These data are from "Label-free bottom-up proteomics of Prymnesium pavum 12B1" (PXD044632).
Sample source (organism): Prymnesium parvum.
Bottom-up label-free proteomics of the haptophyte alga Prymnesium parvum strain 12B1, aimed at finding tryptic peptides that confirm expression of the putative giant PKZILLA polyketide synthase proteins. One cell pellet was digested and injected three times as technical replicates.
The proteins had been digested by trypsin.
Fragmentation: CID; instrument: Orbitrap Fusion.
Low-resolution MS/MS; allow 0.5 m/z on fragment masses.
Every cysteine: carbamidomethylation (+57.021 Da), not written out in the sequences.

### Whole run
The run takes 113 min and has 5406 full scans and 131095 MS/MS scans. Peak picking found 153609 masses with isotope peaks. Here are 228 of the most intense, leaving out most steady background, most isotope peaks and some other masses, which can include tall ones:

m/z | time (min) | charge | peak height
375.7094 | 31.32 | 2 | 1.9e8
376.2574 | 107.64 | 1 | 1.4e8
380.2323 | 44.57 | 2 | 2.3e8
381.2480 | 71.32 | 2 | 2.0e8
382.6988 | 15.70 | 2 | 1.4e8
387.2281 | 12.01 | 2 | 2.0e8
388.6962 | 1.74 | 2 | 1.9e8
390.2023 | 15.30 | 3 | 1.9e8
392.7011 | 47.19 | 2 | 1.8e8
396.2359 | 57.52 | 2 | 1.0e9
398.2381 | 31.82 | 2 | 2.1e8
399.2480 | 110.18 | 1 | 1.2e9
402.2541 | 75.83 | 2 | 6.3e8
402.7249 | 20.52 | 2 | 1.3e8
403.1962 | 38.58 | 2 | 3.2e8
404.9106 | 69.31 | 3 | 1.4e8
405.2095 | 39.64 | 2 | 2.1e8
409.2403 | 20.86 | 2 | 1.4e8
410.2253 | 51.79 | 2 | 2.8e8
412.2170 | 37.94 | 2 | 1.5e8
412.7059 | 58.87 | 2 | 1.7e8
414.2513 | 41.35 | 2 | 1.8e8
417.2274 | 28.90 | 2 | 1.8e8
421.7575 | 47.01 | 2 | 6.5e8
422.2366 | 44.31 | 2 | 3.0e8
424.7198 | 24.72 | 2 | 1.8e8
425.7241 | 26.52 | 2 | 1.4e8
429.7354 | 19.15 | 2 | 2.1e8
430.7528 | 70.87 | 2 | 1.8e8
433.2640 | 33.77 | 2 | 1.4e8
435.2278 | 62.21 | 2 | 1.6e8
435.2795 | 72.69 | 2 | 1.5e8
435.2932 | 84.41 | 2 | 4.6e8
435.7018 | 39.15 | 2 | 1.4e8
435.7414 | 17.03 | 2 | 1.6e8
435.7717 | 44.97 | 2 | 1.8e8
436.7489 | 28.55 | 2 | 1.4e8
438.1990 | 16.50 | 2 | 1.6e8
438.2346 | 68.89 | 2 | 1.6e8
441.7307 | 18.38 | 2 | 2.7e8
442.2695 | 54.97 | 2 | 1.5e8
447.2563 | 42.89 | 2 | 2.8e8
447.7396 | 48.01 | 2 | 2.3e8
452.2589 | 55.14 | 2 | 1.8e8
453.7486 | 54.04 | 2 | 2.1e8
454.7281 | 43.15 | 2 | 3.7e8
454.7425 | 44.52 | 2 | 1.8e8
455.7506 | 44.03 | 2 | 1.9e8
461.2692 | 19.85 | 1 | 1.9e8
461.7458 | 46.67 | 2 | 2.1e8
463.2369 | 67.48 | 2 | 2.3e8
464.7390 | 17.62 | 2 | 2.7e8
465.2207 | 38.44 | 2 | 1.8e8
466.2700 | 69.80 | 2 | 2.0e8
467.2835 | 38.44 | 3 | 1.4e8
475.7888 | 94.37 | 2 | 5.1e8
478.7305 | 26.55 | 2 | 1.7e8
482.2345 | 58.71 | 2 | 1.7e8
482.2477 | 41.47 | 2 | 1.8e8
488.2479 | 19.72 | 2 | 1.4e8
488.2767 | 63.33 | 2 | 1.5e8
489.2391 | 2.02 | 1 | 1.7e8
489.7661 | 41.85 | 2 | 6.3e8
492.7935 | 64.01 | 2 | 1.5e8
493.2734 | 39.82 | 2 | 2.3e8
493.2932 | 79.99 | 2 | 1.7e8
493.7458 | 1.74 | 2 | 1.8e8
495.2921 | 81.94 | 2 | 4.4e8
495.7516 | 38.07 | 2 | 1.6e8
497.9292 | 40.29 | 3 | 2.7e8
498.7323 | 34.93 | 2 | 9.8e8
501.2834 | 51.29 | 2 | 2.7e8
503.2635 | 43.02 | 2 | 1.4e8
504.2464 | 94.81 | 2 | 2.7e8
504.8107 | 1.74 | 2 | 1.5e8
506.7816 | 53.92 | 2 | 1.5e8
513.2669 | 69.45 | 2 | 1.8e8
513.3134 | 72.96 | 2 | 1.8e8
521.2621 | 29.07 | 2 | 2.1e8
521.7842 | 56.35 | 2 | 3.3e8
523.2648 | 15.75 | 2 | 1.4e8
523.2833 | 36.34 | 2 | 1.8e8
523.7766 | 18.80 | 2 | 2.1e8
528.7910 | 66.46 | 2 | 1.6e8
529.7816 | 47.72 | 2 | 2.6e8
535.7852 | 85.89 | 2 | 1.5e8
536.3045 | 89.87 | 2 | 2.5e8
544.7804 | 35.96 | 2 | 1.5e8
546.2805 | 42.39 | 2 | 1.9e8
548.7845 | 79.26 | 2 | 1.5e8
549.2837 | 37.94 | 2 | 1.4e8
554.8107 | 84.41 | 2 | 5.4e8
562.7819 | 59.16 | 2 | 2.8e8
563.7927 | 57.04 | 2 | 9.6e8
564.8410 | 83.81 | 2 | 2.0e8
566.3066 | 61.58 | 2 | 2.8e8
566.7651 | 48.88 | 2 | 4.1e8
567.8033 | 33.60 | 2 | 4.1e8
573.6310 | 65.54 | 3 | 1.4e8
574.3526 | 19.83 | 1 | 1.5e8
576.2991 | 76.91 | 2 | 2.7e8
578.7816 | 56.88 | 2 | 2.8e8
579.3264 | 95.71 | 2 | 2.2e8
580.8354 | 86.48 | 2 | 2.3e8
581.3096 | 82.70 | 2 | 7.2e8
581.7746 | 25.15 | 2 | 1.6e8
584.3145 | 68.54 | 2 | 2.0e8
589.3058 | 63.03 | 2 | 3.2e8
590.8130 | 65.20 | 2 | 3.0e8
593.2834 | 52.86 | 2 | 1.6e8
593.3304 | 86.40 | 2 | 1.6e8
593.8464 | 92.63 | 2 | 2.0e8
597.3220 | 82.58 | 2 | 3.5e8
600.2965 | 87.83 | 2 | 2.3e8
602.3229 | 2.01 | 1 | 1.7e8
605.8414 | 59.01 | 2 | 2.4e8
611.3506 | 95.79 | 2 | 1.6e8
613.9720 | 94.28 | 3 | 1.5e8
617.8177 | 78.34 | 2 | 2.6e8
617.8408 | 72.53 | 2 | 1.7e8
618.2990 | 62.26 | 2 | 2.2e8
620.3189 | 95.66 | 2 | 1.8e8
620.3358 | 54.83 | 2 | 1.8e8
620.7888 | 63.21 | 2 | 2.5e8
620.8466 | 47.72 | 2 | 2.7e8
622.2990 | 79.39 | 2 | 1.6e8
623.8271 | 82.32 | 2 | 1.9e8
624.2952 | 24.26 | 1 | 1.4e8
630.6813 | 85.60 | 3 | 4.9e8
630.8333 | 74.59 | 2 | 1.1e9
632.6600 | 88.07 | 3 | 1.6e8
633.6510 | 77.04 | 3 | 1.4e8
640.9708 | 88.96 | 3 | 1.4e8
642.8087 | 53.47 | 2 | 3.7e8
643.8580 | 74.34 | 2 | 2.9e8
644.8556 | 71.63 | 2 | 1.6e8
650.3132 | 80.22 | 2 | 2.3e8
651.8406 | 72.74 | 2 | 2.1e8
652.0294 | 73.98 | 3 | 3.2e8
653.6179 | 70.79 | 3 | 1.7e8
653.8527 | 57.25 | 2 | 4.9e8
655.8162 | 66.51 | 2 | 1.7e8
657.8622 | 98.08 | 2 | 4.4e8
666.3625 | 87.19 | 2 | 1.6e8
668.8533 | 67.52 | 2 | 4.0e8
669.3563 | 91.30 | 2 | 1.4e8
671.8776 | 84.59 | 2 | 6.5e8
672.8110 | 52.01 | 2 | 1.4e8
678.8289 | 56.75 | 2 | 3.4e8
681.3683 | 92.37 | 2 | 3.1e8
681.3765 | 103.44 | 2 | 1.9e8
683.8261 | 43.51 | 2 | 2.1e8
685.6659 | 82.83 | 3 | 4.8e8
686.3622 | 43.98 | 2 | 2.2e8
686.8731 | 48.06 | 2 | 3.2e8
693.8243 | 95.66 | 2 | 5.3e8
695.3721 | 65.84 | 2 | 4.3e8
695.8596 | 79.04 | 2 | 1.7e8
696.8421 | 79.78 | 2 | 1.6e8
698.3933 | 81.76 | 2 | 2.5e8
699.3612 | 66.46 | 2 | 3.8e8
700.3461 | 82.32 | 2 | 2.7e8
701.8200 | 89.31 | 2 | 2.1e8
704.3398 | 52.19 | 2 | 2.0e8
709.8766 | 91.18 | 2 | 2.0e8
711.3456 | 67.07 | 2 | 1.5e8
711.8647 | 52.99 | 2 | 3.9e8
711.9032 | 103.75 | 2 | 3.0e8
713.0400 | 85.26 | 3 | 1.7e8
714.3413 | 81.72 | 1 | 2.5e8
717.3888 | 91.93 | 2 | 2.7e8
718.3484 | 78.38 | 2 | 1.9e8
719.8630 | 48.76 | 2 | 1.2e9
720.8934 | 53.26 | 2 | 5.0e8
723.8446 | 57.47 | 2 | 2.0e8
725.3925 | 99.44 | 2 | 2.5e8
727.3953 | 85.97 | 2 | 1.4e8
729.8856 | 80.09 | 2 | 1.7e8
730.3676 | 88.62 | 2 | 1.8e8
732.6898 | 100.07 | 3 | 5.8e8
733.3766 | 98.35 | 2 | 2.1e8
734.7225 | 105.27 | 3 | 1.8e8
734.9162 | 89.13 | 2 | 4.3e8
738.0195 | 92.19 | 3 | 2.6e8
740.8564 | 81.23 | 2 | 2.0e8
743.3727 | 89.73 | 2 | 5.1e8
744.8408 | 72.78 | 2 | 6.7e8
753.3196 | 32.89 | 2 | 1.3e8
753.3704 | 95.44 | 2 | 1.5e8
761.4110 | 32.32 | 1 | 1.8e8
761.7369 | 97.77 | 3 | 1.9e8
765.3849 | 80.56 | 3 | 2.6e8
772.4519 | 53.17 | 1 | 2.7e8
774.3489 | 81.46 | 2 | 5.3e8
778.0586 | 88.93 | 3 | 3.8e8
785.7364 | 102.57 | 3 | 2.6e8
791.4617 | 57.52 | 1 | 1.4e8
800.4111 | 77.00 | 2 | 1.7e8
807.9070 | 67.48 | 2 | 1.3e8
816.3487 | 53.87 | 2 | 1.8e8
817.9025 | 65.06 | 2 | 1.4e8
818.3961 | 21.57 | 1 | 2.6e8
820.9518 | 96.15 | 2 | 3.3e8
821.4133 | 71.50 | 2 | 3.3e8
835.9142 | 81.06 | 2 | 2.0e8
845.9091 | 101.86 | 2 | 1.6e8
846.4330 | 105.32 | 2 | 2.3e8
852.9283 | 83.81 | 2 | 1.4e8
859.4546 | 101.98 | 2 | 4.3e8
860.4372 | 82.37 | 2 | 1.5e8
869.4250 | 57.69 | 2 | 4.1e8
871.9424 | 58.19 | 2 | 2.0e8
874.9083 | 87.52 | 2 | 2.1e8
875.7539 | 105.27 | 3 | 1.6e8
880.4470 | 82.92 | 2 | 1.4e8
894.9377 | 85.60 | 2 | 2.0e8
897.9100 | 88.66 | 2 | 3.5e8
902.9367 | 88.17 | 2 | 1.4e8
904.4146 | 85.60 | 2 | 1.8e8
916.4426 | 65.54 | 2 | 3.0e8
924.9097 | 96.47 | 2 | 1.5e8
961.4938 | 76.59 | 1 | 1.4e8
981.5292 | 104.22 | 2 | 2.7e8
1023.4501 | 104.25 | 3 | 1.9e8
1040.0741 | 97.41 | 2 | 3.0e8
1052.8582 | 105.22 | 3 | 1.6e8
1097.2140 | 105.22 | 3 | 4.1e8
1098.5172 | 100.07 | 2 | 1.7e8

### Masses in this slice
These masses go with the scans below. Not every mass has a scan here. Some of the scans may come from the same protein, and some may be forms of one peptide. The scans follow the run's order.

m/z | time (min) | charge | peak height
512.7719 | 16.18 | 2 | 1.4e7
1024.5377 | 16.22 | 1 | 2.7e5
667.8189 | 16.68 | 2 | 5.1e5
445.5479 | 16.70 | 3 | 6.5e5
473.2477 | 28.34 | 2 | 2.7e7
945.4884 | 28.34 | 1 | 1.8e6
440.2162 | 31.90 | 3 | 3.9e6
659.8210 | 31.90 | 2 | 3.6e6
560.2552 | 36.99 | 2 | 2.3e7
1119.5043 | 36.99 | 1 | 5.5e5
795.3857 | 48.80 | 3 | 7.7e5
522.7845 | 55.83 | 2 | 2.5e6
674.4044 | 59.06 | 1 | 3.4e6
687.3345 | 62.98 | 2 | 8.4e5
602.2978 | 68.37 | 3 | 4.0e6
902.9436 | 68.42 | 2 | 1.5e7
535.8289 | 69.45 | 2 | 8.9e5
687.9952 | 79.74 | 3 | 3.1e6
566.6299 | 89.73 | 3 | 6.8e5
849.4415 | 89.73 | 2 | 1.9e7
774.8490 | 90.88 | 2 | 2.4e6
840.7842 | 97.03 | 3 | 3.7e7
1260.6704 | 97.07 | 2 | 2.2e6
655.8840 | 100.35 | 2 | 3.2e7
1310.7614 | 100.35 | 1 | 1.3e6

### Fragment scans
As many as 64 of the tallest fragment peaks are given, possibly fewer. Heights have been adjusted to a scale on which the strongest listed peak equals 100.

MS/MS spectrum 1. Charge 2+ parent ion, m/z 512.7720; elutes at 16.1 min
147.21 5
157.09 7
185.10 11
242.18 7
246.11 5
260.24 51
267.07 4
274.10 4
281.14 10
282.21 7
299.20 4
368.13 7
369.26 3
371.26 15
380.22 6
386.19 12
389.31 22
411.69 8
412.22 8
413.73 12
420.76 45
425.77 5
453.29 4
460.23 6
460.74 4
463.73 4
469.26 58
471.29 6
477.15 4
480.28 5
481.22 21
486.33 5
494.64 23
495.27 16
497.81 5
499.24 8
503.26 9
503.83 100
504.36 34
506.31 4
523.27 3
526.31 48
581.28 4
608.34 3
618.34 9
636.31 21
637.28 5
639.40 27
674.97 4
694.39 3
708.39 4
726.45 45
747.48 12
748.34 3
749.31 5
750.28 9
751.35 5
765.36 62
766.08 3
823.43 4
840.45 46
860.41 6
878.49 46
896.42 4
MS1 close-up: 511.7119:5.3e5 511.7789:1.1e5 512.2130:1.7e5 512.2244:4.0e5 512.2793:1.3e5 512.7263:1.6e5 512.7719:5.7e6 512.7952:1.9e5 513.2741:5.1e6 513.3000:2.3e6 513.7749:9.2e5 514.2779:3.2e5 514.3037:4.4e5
Ion assignments: y1 = 147.21 | a2 = 157.09 | b2 = 185.10 | y2-H2O = 242.18 | y2 = 260.24 | b3-H2O = 281.14 | b3 = 299.20 | b4-H2O = 368.13 | y3-H2O = 371.26 | b4 = 386.19 | y3 = 389.31 | y7 2+ = 420.76 | y8 2+ = 469.26 | a5 = 471.29 | b5-H2O = 481.22 | b5 = 499.24 | p-H2O 2+ = 503.83 | y4 = 526.31 | a6 = 608.34 | b6-H2O = 618.34 | b6 = 636.31 | b6 isotope = 637.28 | y5 = 639.40 | y6-H2O = 708.39 | y6 = 726.45 | b7-H2O = 747.48 | b7 = 765.36 | y7-NH3 = 823.43 | y7 = 840.45 | b8-H2O = 860.41 | b8 = 878.49
Top candidate: SPNSIHEIK
Confidence in the match: 99%
Competing matches: nothing close

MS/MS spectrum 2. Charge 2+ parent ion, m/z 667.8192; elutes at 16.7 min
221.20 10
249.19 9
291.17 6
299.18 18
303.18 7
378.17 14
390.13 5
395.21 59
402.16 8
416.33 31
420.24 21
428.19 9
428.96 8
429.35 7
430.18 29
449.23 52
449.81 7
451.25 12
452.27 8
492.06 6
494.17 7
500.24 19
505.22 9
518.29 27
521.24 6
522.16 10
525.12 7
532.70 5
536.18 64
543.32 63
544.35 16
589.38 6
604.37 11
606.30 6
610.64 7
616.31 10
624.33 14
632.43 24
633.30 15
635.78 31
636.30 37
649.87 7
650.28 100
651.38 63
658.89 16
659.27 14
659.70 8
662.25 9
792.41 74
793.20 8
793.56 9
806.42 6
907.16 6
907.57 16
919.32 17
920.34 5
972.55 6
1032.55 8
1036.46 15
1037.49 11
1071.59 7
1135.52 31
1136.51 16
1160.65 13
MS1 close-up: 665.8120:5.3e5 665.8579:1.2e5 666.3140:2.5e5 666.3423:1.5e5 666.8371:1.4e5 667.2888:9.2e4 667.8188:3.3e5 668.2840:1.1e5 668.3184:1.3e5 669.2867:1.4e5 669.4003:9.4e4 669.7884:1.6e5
Ion assignments: b3 = 299.18 | y2 = 303.18 | y3 = 416.33 | b4 = 428.19 | b5 = 543.32 | b5 isotope = 544.35 | y10 2+ = 632.43 | p-H2O 2+ = 658.89 | y6 = 792.41 | y7 = 907.57 | b8 = 919.32 | b8 isotope = 920.34 | b9 = 1032.55 | y8 = 1036.46 | y8 isotope = 1037.49 | y9 = 1135.52 | y9 isotope = 1136.51 | b10 = 1160.65
Top candidate: AKVEDM[Oxidation]NDIQR
Confidence in the match: 99%
Competing matches: nothing close

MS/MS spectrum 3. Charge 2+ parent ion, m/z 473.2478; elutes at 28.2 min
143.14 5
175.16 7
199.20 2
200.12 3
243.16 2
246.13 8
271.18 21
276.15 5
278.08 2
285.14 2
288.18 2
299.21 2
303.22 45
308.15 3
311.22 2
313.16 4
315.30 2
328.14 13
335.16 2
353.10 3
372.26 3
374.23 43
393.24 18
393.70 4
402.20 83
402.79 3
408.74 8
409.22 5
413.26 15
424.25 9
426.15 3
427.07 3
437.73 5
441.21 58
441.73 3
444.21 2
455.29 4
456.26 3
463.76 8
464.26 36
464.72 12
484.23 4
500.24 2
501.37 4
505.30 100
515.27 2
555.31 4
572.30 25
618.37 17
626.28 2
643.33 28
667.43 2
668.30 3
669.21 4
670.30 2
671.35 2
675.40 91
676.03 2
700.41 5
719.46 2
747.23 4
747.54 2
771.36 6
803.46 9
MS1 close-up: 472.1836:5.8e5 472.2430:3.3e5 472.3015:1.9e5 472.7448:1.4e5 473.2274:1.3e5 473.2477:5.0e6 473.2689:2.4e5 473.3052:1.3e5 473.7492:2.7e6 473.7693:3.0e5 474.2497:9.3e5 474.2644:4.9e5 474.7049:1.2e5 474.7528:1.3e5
Ion assignments: b2 = 143.14 | y1 = 175.16 | a3 = 243.16 | y2 = 246.13 | b3 = 271.18 | y3-H2O = 285.14 | y3 = 303.22 | b4 = 328.14 | y4 = 374.23 | y8 2+ = 402.20 | a5 = 413.26 | b5-NH3 = 424.25 | y9 2+ = 437.73 | b5 = 441.21 | p-H2O 2+ = 464.26 | y5 = 505.30 | b6-NH3 = 555.31 | b6 = 572.30 | y6 = 618.37 | b7-NH3 = 626.28 | b7 = 643.33 | y7 = 675.40 | b8 = 700.41 | b9 = 771.36 | y8 = 803.46
Top candidate: AAQGIMAGAR
Confidence in the match: 99%
Competing matches: nothing close

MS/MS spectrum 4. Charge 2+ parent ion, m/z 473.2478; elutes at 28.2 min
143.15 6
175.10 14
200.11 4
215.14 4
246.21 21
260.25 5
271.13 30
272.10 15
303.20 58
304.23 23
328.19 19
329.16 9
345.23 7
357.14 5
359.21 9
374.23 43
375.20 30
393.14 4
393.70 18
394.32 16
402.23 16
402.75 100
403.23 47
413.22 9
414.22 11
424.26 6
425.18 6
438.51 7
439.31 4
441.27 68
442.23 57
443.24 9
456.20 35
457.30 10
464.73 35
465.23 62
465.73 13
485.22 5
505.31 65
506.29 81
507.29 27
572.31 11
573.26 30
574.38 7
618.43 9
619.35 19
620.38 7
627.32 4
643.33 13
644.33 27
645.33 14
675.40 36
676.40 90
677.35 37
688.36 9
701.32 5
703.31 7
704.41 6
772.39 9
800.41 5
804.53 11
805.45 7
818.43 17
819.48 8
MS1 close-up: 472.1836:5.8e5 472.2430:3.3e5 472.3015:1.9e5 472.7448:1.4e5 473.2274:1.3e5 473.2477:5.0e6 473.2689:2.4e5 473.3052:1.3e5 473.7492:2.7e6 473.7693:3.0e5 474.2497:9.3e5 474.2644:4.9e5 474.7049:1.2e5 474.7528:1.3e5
Same precursor as scan 3 and at about the same time. Shared peaks include that scan's y1, y2, y3, y4, y5, y6, y7 and y8 2+.
Ion assignments: b2 = 143.15 | y1 = 175.10 | y2 = 246.21 | b3 = 271.13 | y3 = 303.20 | b4 = 328.19 | y4-NH3 = 357.14 | y4 = 374.23 | y8 2+ = 402.23 | a5 = 413.22 | b5-NH3 = 424.26 | b5 = 441.27 | p-H2O 2+ = 464.73 | p-NH3 2+ = 465.23 | y5 = 505.31 | b6 = 572.31 | y6 = 618.43 | b7 = 643.33 | y7 = 675.40
Top candidate: AAQGIMAGAR
Confidence in the match: 99%
Competing matches: nothing close

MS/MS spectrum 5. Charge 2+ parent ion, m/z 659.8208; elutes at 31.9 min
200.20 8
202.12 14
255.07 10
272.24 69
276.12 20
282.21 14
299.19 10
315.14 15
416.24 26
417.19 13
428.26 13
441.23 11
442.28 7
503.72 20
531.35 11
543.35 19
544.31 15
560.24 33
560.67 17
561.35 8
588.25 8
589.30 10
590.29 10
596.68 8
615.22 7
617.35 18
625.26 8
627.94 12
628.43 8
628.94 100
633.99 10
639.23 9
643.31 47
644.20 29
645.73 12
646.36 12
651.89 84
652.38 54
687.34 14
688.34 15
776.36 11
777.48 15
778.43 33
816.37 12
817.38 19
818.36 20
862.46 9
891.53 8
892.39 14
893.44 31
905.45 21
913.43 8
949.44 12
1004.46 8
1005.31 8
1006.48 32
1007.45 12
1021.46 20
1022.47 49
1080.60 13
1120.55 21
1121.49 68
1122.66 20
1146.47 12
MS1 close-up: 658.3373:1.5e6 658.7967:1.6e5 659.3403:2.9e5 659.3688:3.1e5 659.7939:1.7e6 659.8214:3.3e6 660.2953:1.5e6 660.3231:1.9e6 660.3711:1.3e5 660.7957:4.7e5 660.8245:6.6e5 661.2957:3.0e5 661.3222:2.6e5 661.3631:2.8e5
Compared with scan 2, this peptide measures about 16.00 Da lighter. Shared peaks include scan 2's b3, b4, b5 and y3. Shifted by that mass: scan 2's y6 to 776.36, y7 to 891.53.
Ion assignments: b2 = 200.20 | b5 2+ = 272.24 | b3-NH3 = 282.21 | b3 = 299.19 | y3 = 416.24 | b4 = 428.26 | y4 = 531.35 | b5 = 543.35 | y9 2+ = 560.24 | y10-H2O 2+ = 615.22 | y5-NH3 = 628.43 | y6 = 776.36 | y7 = 891.53
Top candidate: AKVEDMNDIQR
Confidence in the match: 99%
Competing matches: nothing close

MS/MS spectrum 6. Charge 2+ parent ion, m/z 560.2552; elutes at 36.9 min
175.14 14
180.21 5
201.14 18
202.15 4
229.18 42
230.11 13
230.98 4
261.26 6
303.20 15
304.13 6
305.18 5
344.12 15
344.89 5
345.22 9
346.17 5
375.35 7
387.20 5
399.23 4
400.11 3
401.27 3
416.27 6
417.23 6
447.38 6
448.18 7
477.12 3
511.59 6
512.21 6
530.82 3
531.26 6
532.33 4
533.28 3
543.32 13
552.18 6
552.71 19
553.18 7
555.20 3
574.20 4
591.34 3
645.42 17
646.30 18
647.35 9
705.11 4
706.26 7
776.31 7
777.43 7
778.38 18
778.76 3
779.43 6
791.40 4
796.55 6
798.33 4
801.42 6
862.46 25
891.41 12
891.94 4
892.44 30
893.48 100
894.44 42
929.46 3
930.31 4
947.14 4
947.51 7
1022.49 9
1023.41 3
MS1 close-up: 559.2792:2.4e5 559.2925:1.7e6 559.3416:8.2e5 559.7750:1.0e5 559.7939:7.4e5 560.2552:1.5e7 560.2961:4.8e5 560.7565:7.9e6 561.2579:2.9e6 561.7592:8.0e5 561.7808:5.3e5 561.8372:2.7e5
Relative to scan 5, this peptide measures about 199.13 Da lighter. Shared peaks include that scan's y3, y4, y6 and y7. Shifted by that mass: that scan's b4 to 229.18 (b2 here), b5 to 344.12 (b3 here).
Ion assignments: y1 = 175.14 | a2 = 201.14 | b2 = 229.18 | y2 = 303.20 | b3 = 344.12 | y3-NH3 = 399.23 | y3 = 416.27 | y4 = 531.26 | y5 = 645.42 | y6 = 776.31 | y7 = 891.41
Top candidate: VEDMNDIQR
Confidence in the match: 99%
Competing matches: nothing close

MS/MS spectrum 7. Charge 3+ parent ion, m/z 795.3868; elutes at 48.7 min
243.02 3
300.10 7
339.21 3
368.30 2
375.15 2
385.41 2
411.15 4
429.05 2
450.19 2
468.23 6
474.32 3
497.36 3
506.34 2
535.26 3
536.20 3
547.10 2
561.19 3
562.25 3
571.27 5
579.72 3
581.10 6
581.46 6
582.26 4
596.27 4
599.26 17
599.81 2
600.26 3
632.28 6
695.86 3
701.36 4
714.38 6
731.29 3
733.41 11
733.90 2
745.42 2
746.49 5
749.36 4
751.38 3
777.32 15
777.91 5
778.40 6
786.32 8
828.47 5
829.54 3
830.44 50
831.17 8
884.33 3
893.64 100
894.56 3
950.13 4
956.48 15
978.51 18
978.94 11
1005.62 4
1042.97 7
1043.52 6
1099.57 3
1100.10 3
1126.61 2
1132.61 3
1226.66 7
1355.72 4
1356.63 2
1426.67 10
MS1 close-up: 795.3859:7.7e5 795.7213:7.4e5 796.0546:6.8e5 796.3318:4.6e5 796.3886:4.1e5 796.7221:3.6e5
Ion assignments: b3 = 300.10 | y3 = 375.15 | b4-H2O = 411.15 | y5 = 561.19 | y11 2+ = 579.72 | b6 = 599.26 | y6 = 632.28 | y13 2+ = 701.36 | y7 = 733.41 | b15 2+ = 777.91 | y8 = 830.44 | y17 2+ = 893.64 | y18 2+ = 950.13 | y19 2+ = 978.51 | b20 2+ = 1005.62 | y20 2+ = 1042.97 | y21 2+ = 1099.57 | b12 = 1226.66 | b13 = 1355.72 | b13 isotope = 1356.63 | b14 = 1426.67
Top candidate: GELEGLPTGEKDEAKPTAGEAER
Confidence in the match: 99%
Competing matches: nothing close

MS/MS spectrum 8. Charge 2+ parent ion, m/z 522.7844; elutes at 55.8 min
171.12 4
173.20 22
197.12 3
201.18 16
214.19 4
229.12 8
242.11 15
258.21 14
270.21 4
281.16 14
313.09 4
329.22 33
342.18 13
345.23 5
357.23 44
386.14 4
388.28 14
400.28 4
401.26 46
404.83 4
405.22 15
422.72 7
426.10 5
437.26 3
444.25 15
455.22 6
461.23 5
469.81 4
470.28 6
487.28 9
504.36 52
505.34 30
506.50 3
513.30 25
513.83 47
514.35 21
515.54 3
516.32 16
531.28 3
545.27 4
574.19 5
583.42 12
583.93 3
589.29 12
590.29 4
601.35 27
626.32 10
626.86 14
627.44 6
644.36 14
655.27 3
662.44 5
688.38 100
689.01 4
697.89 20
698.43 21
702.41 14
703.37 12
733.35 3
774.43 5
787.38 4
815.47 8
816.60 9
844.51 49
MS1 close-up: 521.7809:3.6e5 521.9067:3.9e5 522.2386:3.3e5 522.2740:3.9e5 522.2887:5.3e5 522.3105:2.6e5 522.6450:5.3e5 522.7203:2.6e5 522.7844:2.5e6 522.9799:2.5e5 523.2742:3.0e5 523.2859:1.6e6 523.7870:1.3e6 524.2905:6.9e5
Ion assignments: a2 = 173.20 | b2 = 201.18 | b3 = 258.21 | a4 = 329.22 | b4 = 357.23 | y3 = 401.26 | y8 2+ = 422.72 | b5 = 444.25 | b6-H2O = 513.30 | p-H2O 2+ = 513.83 | b6 = 531.28 | y5 = 601.35 | b7-H2O = 626.32 | b7 = 644.36 | y6 = 688.38 | y7 = 787.38 | y8 = 844.51
Top candidate: SLGVSSLPER
Confidence in the match: 99%
Competing matches: nothing close

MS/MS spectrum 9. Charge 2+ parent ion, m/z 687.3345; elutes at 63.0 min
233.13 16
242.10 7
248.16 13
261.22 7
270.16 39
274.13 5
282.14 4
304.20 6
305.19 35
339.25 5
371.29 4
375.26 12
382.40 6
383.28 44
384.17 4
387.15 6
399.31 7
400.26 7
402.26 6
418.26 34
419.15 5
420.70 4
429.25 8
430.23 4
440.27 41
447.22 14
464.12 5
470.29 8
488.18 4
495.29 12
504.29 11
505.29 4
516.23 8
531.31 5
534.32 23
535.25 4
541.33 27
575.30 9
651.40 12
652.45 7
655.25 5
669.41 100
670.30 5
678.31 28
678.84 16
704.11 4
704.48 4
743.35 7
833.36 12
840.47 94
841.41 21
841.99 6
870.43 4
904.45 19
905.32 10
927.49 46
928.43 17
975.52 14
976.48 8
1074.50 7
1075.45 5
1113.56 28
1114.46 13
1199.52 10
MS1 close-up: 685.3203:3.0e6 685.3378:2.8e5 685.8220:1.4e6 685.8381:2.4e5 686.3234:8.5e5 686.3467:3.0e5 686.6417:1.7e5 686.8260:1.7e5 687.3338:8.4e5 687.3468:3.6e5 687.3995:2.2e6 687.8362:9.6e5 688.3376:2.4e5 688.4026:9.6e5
Ion assignments: a2 = 233.13 | b2 = 261.22 | y2 = 274.13 | y4 = 402.26 | y8 2+ = 420.70 | b4-H2O = 429.25 | b4 = 447.22 | b5-H2O = 516.23 | y5 = 531.31 | b5 = 534.32 | b5 isotope = 535.25 | p-H2O 2+ = 678.31 | y7 = 743.35 | y8 = 840.47 | y8 isotope = 841.41 | y9 = 927.49 | y9 isotope = 928.43 | y11 = 1113.56 | y11 isotope = 1114.46 | b12 = 1199.52
Top candidate: FLGESPPDEAGVR
Confidence in the match: 99%
Competing matches: nothing close

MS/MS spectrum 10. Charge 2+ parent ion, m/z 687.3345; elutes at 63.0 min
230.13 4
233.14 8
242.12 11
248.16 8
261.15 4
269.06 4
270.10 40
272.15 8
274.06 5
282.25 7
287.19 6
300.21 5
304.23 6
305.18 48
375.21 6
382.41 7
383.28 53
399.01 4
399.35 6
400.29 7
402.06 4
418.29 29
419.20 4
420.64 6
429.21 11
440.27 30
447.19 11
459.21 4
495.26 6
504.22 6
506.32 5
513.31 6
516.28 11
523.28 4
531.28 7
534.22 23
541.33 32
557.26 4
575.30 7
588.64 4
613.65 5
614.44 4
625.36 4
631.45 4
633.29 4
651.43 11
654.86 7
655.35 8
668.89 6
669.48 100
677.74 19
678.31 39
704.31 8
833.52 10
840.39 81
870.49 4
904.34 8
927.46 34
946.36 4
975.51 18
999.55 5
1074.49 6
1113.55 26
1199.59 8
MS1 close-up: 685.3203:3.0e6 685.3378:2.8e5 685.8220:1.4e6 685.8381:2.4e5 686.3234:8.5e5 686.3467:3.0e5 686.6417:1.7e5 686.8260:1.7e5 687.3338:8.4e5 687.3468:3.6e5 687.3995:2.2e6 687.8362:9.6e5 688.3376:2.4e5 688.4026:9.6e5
Same precursor as scan 9 and at about the same time. The peaks in common include that scan's b4, b5, b12, y2, y5, y8, y9 and y11.
Ion assignments: a2 = 233.14 | b2 = 261.15 | y2 = 274.06 | b3-H2O = 300.21 | b4-H2O = 429.21 | b4 = 447.19 | a5 = 506.32 | y5-H2O = 513.31 | b5-H2O = 516.28 | y5 = 531.28 | b5 = 534.22 | y11 2+ = 557.26 | p-H2O 2+ = 678.31 | y8 = 840.39 | y9 = 927.46 | y11 = 1113.55 | b12 = 1199.59
Top candidate: FLGESPPDEAGVR
Confidence in the match: 99%
Competing matches: nothing close

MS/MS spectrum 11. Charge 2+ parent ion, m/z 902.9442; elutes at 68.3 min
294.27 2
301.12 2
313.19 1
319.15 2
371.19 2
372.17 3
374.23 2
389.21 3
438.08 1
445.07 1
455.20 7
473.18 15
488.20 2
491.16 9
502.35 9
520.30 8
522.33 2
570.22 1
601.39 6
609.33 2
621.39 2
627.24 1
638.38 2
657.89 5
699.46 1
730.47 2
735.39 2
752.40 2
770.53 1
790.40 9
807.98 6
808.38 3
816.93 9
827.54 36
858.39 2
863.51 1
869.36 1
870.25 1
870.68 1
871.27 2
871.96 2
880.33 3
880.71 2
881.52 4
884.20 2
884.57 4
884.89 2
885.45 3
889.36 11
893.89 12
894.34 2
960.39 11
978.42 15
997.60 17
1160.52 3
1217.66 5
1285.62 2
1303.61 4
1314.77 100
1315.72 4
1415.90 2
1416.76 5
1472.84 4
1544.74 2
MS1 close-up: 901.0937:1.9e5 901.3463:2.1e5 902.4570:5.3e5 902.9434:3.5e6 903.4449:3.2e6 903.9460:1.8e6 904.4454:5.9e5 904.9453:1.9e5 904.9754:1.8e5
Ion assignments: y3-H2O = 371.19 | y3 = 389.21 | b5-H2O = 473.18 | b5 = 491.16 | y4 = 502.35 | b6-H2O = 570.22 | y5 = 601.39 | b7-H2O = 627.24 | y12 2+ = 657.89 | y6 = 730.47 | b8-H2O = 790.40 | y15-H2O 2+ = 807.98 | b8 = 808.38 | y15 2+ = 816.93 | y7 = 827.54 | y8-NH3 = 881.52 | b9-H2O = 889.36 | p-H2O 2+ = 893.89 | b10-H2O = 960.39 | b10 = 978.42 | y9 = 997.60 | y10 = 1160.52 | y11 = 1217.66 | b13-H2O = 1285.62 | b13 = 1303.61 | y12 = 1314.77 | y12 isotope = 1315.72 | b14 = 1416.76 | y14 = 1472.84 | b15 = 1544.74
Top candidate: TACGTPGYVAPEVLQNK
Confidence in the match: 99%
Competing matches: nothing close

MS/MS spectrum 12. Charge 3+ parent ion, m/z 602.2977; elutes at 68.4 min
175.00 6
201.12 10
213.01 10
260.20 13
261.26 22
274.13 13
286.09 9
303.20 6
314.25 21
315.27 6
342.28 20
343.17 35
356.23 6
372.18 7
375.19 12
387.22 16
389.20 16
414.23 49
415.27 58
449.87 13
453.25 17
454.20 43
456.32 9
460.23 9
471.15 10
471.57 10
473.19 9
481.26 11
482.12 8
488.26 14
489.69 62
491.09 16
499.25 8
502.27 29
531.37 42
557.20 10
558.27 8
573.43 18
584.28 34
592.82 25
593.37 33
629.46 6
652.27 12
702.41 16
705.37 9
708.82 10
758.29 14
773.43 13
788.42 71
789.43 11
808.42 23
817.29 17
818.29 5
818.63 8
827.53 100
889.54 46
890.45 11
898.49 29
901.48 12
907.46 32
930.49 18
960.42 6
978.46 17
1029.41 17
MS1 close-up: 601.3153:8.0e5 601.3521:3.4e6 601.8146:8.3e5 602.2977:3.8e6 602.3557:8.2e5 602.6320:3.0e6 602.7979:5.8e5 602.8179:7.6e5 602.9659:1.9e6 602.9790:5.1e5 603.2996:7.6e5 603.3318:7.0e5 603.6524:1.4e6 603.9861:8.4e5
Same neutral mass as scan 11, in a different charge state and at about the same time. The peaks in common include scan 11's b8, b10, y3, y4, y7 and y15 2+.
Ion assignments: y2 = 261.26 | y3 = 389.20 | y7 2+ = 414.23 | y8 2+ = 449.87 | b9 2+ = 454.20 | b5-H2O = 473.19 | b10 2+ = 489.69 | y9 2+ = 499.25 | y4 = 502.27 | b13 2+ = 652.27 | b14 2+ or y13 2+ = 708.82 | b8 = 808.42 | y15 2+ = 817.29 | y7 = 827.53 | y8 = 898.49 | b9 = 907.46 | b10-H2O = 960.42 | b10 = 978.46
Top candidate: TACGTPGYVAPEVLQNK
Confidence in the match: 99%
Competing matches: nothing close

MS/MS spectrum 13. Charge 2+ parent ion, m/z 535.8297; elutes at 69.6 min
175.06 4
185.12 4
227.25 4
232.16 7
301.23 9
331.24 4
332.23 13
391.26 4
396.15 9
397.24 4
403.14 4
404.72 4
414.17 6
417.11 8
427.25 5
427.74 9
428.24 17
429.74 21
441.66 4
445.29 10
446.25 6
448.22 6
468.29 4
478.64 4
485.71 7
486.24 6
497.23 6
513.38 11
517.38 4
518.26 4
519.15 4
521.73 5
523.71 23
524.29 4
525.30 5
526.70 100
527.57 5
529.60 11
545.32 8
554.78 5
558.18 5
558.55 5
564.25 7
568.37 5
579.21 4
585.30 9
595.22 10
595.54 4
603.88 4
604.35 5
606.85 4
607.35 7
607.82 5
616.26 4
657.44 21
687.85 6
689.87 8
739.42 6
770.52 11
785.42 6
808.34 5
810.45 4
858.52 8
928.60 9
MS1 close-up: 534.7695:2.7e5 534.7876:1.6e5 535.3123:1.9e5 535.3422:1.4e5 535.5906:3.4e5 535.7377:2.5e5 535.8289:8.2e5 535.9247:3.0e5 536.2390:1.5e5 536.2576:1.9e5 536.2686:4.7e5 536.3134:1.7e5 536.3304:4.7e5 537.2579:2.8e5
Ion assignments: b4 = 301.23 | y4 = 332.23 | b5-H2O = 396.15 | b5 = 414.17 | y5-NH3 = 428.24 | y5 = 445.29 | b6 = 513.38 | p-H2O 2+ = 526.70 | y7 = 657.44 | b8 = 739.42 | y8 = 770.52 | y10 = 928.60
Top candidate: AAGTLVILGAGK
Confidence in the match: 99%
Competing matches: nothing close

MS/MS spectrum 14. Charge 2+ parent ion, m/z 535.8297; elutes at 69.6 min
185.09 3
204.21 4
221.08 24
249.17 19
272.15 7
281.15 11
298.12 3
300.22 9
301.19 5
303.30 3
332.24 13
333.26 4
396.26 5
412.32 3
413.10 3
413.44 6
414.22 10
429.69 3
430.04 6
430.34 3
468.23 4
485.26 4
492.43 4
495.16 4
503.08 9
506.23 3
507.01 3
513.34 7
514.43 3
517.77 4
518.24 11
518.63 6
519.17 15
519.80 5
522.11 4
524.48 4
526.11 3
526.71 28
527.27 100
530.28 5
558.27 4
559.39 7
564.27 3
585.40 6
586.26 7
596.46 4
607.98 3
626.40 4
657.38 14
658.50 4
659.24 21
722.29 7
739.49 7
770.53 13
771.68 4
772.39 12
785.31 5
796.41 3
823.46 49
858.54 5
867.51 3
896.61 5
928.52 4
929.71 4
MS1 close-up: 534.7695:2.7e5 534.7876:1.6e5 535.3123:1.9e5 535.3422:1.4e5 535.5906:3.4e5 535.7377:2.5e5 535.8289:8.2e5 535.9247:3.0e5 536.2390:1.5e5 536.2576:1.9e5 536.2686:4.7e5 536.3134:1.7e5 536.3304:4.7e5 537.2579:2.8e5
The same precursor as scan 13 and at about the same time. The peaks in common include scan 13's b4, b5, b6, b8, y4, y7, y8 and y10.
Ion assignments: y2 = 204.21 | b4 = 301.19 | y4 = 332.24 | b5-H2O = 396.26 | b5 = 414.22 | b6 = 513.34 | b6 isotope = 514.43 | p-H2O 2+ = 527.27 | b7 = 626.40 | y7 = 657.38 | y7 isotope = 658.50 | b8 = 739.49 | y8 = 770.53 | y8 isotope = 771.68 | b10 = 867.51 | a11 = 896.61 | y10 = 928.52
Top candidate: AAGTLVILGAGK
Confidence in the match: 99%
Competing matches: nothing close

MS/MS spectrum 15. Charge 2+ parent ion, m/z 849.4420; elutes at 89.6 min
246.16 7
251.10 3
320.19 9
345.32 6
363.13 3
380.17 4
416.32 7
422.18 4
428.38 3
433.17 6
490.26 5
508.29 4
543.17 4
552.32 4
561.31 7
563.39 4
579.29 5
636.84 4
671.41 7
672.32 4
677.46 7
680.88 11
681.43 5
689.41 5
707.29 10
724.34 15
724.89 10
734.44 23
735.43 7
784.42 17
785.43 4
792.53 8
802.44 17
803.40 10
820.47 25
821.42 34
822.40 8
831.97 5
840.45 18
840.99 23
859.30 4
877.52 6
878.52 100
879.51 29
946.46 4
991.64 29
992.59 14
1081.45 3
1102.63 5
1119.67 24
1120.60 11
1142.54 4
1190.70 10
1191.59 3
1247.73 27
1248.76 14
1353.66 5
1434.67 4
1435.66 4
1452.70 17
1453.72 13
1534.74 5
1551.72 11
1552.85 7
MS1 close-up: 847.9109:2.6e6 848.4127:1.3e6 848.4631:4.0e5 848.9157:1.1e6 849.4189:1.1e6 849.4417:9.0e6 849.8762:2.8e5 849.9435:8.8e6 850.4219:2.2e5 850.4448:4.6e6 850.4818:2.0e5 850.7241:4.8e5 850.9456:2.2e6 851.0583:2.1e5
Ion assignments: y2 = 246.16 | b2 = 251.10 | b3-H2O = 320.19 | y3 = 345.32 | y4 = 416.32 | b4-H2O = 433.17 | b5-H2O = 490.26 | b5 = 508.29 | b6-H2O = 561.31 | y5 = 563.39 | b6 = 579.29 | y6 = 677.46 | y14 2+ = 680.88 | b7-H2O = 689.41 | b7 = 707.29 | y15 2+ = 724.34 | y7 = 734.44 | y7 isotope = 735.43 | a8 = 792.53 | b8-H2O = 802.44 | b8 = 820.47 | y8 = 821.42 | y8 isotope = 822.40 | p-H2O 2+ = 840.45 | b9 = 877.52 | y9 = 878.52 | y9 isotope = 879.51 | b10-H2O = 946.46 | y10 = 991.64 | y10 isotope = 992.59 | y11-NH3 = 1102.63 | y11 = 1119.67 | y11 isotope = 1120.60 | y12 = 1190.70 | y12 isotope = 1191.59 | y13 = 1247.73 | y13 isotope = 1248.76 | b14 = 1353.66 | b15-H2O = 1434.67 | b15-NH3 = 1435.66 | b15 = 1452.70 | b15 isotope = 1453.72 | b16-NH3 = 1534.74 | b16 = 1551.72 | b16 isotope = 1552.85
Top candidate: SYSIGAQLGSGNFAVVK
Confidence in the match: 99%
Competing matches: nothing close

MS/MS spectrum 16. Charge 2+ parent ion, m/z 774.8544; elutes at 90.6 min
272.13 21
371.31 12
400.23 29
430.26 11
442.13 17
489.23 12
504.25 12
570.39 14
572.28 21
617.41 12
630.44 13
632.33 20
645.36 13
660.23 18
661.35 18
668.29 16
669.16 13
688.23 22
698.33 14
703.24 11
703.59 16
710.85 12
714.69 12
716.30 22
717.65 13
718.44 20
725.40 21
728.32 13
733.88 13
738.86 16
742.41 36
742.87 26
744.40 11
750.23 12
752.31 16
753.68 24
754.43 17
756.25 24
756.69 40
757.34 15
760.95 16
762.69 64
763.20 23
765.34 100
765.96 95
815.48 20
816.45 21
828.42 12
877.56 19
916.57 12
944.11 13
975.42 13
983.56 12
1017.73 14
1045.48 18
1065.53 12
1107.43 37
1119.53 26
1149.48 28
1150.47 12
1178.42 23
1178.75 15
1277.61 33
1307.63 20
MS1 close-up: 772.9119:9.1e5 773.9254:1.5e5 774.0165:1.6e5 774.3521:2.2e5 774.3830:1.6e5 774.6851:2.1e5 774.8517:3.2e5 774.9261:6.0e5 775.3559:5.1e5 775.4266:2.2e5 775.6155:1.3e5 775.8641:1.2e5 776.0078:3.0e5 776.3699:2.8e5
Ion assignments: b4 or y3-H2O = 371.31 | b5 = 442.13 | y4 = 504.25 | y5 = 617.41 | y6-H2O = 728.32 | p-H2O 2+ = 765.96 | y7 = 877.56 | y8-NH3 = 975.42 | b10 = 1045.48 | y9 = 1107.43 | y10 = 1178.42
Top candidate: ADALADDMEIDLEK
Confidence in the match: 75%
Competing matches: nothing close

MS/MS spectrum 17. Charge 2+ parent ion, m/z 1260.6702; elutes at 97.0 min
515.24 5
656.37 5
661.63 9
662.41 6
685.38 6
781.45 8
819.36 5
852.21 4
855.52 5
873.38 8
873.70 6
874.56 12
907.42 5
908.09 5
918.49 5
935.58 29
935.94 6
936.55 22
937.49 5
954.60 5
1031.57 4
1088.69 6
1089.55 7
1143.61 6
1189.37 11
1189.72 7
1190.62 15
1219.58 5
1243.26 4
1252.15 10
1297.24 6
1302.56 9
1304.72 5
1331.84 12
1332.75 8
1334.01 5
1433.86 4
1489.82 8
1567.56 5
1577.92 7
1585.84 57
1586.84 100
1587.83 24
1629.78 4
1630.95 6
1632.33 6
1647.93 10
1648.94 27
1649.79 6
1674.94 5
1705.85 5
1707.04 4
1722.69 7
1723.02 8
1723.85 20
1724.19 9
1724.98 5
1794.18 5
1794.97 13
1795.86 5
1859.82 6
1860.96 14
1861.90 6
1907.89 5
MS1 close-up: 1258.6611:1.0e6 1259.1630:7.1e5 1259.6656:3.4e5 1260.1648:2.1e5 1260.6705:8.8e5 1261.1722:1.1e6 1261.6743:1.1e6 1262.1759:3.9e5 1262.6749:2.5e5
Ion assignments: b5 = 515.24 | y7 = 661.63 | b8-NH3 = 781.45 | y9-H2O = 855.52 | y9 = 873.38 | b9-NH3 = 918.49 | b9 = 935.58 | y11 = 1031.57 | y12 = 1088.69 | y13 = 1189.37 | a11 = 1190.62 | y14 = 1302.56 | b12 = 1331.84 | b12 isotope = 1332.75 | b14 = 1489.82 | y16 = 1585.84 | b16-H2O = 1629.78 | b16-NH3 = 1630.95 | b16 = 1647.93 | y17-NH3 = 1705.85 | y17-NH3 isotope = 1707.04 | y17 = 1723.02 | b18 = 1859.82
Top candidate: LTATQVLAHPWITGSAPDTSLAAAK
Confidence in the match: 90%
Competing matches: nothing close

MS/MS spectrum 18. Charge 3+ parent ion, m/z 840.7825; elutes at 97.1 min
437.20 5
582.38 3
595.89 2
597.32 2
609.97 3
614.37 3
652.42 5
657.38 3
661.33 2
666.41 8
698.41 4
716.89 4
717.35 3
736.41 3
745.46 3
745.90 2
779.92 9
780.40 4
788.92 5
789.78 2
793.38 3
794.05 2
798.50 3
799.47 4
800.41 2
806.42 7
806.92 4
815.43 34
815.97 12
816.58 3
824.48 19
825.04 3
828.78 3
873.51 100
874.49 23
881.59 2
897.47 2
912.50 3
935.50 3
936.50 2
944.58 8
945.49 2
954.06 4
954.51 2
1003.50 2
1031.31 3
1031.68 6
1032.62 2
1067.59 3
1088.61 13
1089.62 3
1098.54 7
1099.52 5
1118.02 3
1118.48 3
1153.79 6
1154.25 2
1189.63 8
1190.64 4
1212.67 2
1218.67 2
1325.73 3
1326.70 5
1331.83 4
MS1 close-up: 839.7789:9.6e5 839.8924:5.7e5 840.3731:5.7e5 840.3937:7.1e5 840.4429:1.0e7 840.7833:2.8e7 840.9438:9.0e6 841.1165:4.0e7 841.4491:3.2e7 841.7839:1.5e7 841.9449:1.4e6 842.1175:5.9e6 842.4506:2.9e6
The same neutral mass as scan 17, at another charge and at about the same time. Shared peaks include that scan's b9, b12, y9, y11, y12 and y13.
Ion assignments: b6 = 614.37 | b12 2+ = 666.41 | b15-H2O 2+ = 779.92 | b8 = 798.50 | b16-H2O 2+ = 815.43 | b16 2+ = 824.48 | y9 = 873.51 | y9 isotope = 874.49 | b9 = 935.50 | b9 isotope = 936.50 | y10 = 944.58 | y10 isotope = 945.49 | y19 2+ = 954.06 | y11 = 1031.68 | y21 2+ = 1067.59 | y12 = 1088.61 | y12 isotope = 1089.62 | y23 2+ = 1153.79 | y13 = 1189.63 | y13 isotope = 1190.64 | b11 = 1218.67 | b12 = 1331.83
Top candidate: LTATQVLAHPWITGSAPDTSLAAAK
Confidence in the match: 99%
Competing matches: nothing close

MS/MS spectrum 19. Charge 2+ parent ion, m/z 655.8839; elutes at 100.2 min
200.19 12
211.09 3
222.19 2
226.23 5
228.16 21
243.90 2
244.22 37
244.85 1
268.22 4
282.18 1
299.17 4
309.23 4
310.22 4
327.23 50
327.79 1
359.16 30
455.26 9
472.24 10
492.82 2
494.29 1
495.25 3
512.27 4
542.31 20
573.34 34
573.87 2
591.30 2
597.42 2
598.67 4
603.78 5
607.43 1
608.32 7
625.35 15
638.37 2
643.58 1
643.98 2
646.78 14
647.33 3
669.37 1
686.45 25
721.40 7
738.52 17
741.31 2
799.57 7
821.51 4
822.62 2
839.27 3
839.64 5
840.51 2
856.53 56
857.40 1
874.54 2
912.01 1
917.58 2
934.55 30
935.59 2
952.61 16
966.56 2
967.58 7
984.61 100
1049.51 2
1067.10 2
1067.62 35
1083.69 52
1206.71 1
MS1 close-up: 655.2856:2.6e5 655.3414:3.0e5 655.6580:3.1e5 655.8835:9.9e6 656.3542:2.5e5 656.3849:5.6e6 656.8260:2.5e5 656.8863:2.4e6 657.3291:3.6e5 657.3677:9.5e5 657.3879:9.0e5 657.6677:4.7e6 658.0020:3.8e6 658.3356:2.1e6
Ion assignments: a2 = 200.19 | b2-NH3 = 211.09 | y2-H2O = 226.23 | b2 = 228.16 | y2 = 244.22 | a3 = 299.17 | b3-H2O = 309.23 | b3 = 327.23 | y3 = 359.16 | b4 = 455.26 | y4 = 472.24 | y9 2+ = 492.82 | b5-H2O = 494.29 | b5-NH3 = 495.25 | b5 = 512.27 | y10 2+ = 542.31 | y5 = 573.34 | b6-H2O = 607.43 | b6-NH3 = 608.32 | b6 = 625.35 | p-H2O 2+ = 646.78 | y6 = 686.45 | b7-NH3 = 721.40 | b7 = 738.52 | y7 = 799.57 | b8-H2O = 821.51 | b8-H2O isotope = 822.62 | y8 = 856.53 | y8 isotope = 857.40 | b9-H2O = 934.55 | b9 = 952.61 | y9-H2O = 966.56 | y9-NH3 = 967.58 | y9 = 984.61 | b10 = 1067.62 | y10 = 1083.69
Top candidate: NLVQGLLTIDPK
Confidence in the match: 99%
Competing matches: nothing close

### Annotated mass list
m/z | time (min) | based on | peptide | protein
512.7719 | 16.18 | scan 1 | SPNSIHEIK | Protein kinase domain-containing protein (A0AB34K279)
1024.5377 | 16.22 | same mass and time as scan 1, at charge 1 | SPNSIHEIK | Protein kinase domain-containing protein (A0AB34K279)
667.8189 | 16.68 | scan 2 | AKVEDM[Oxidation]NDIQR | Protein kinase domain-containing protein (A0AB34K279)
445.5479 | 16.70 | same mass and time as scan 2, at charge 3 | AKVEDM[Oxidation]NDIQR | Protein kinase domain-containing protein (A0AB34K279)
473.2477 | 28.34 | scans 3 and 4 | AAQGIMAGAR | Protein kinase domain-containing protein (A0AB34K279)
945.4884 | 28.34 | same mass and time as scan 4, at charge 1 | AAQGIMAGAR | Protein kinase domain-containing protein (A0AB34K279)
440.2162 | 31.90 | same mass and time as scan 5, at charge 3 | AKVEDMNDIQR | Protein kinase domain-containing protein (A0AB34K279)
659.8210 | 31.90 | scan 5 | AKVEDMNDIQR | Protein kinase domain-containing protein (A0AB34K279)
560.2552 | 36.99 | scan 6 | VEDMNDIQR | Protein kinase domain-containing protein (A0AB34K279)
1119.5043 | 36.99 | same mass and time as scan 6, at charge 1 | VEDMNDIQR | Protein kinase domain-containing protein (A0AB34K279)
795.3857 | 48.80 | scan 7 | GELEGLPTGEKDEAKPTAGEAER | Methyltransferase FkbM domain-containing protein (A0AB34IYP6)
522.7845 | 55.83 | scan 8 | SLGVSSLPER | Methyltransferase FkbM domain-containing protein (A0AB34IYP6)
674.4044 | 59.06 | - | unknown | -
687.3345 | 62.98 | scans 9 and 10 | FLGESPPDEAGVR | Methyltransferase FkbM domain-containing protein (A0AB34IYP6)
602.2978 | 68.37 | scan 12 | TACGTPGYVAPEVLQNK | Protein kinase domain-containing protein (A0AB34K279)
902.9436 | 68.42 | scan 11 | TACGTPGYVAPEVLQNK | Protein kinase domain-containing protein (A0AB34K279)
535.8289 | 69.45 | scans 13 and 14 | AAGTLVILGAGK | Methyltransferase FkbM domain-containing protein (A0AB34IYP6)
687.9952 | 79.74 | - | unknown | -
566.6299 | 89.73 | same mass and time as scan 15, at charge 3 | SYSIGAQLGSGNFAVVK | Protein kinase domain-containing protein (A0AB34K279)
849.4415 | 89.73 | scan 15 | SYSIGAQLGSGNFAVVK | Protein kinase domain-containing protein (A0AB34K279)
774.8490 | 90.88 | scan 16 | ADALADDMEIDLEK (uncertain) | Methyltransferase FkbM domain-containing protein (A0AB34IYP6), if the peptide is right
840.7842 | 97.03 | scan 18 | LTATQVLAHPWITGSAPDTSLAAAK | Protein kinase domain-containing protein (A0AB34K279)
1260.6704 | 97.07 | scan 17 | LTATQVLAHPWITGSAPDTSLAAAK | Protein kinase domain-containing protein (A0AB34K279)
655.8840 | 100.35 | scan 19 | NLVQGLLTIDPK | Protein kinase domain-containing protein (A0AB34K279)
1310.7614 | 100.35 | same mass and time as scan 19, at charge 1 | NLVQGLLTIDPK | Protein kinase domain-containing protein (A0AB34K279)

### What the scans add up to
- Scans 1, 2, 3, 4, 5, 6, 11, 12, 15, 17, 18 and 19: 8 peptides of Protein kinase domain-containing protein (AB1Y20_015708, A0AB34K279). These scans cover residues 12-28, 47-57, 143-151, 169-185, 244-255, 258-282 and 297-306 of its 312 residues.
- Scans 7, 8, 9, 10, 13 and 14: 4 peptides of Methyltransferase FkbM domain-containing protein (AB1Y20_007468, A0AB34IYP6). These scans cover residues 432-441, 454-476, 581-593 and 656-667 of its 987 residues. Scan 16 may belong here too.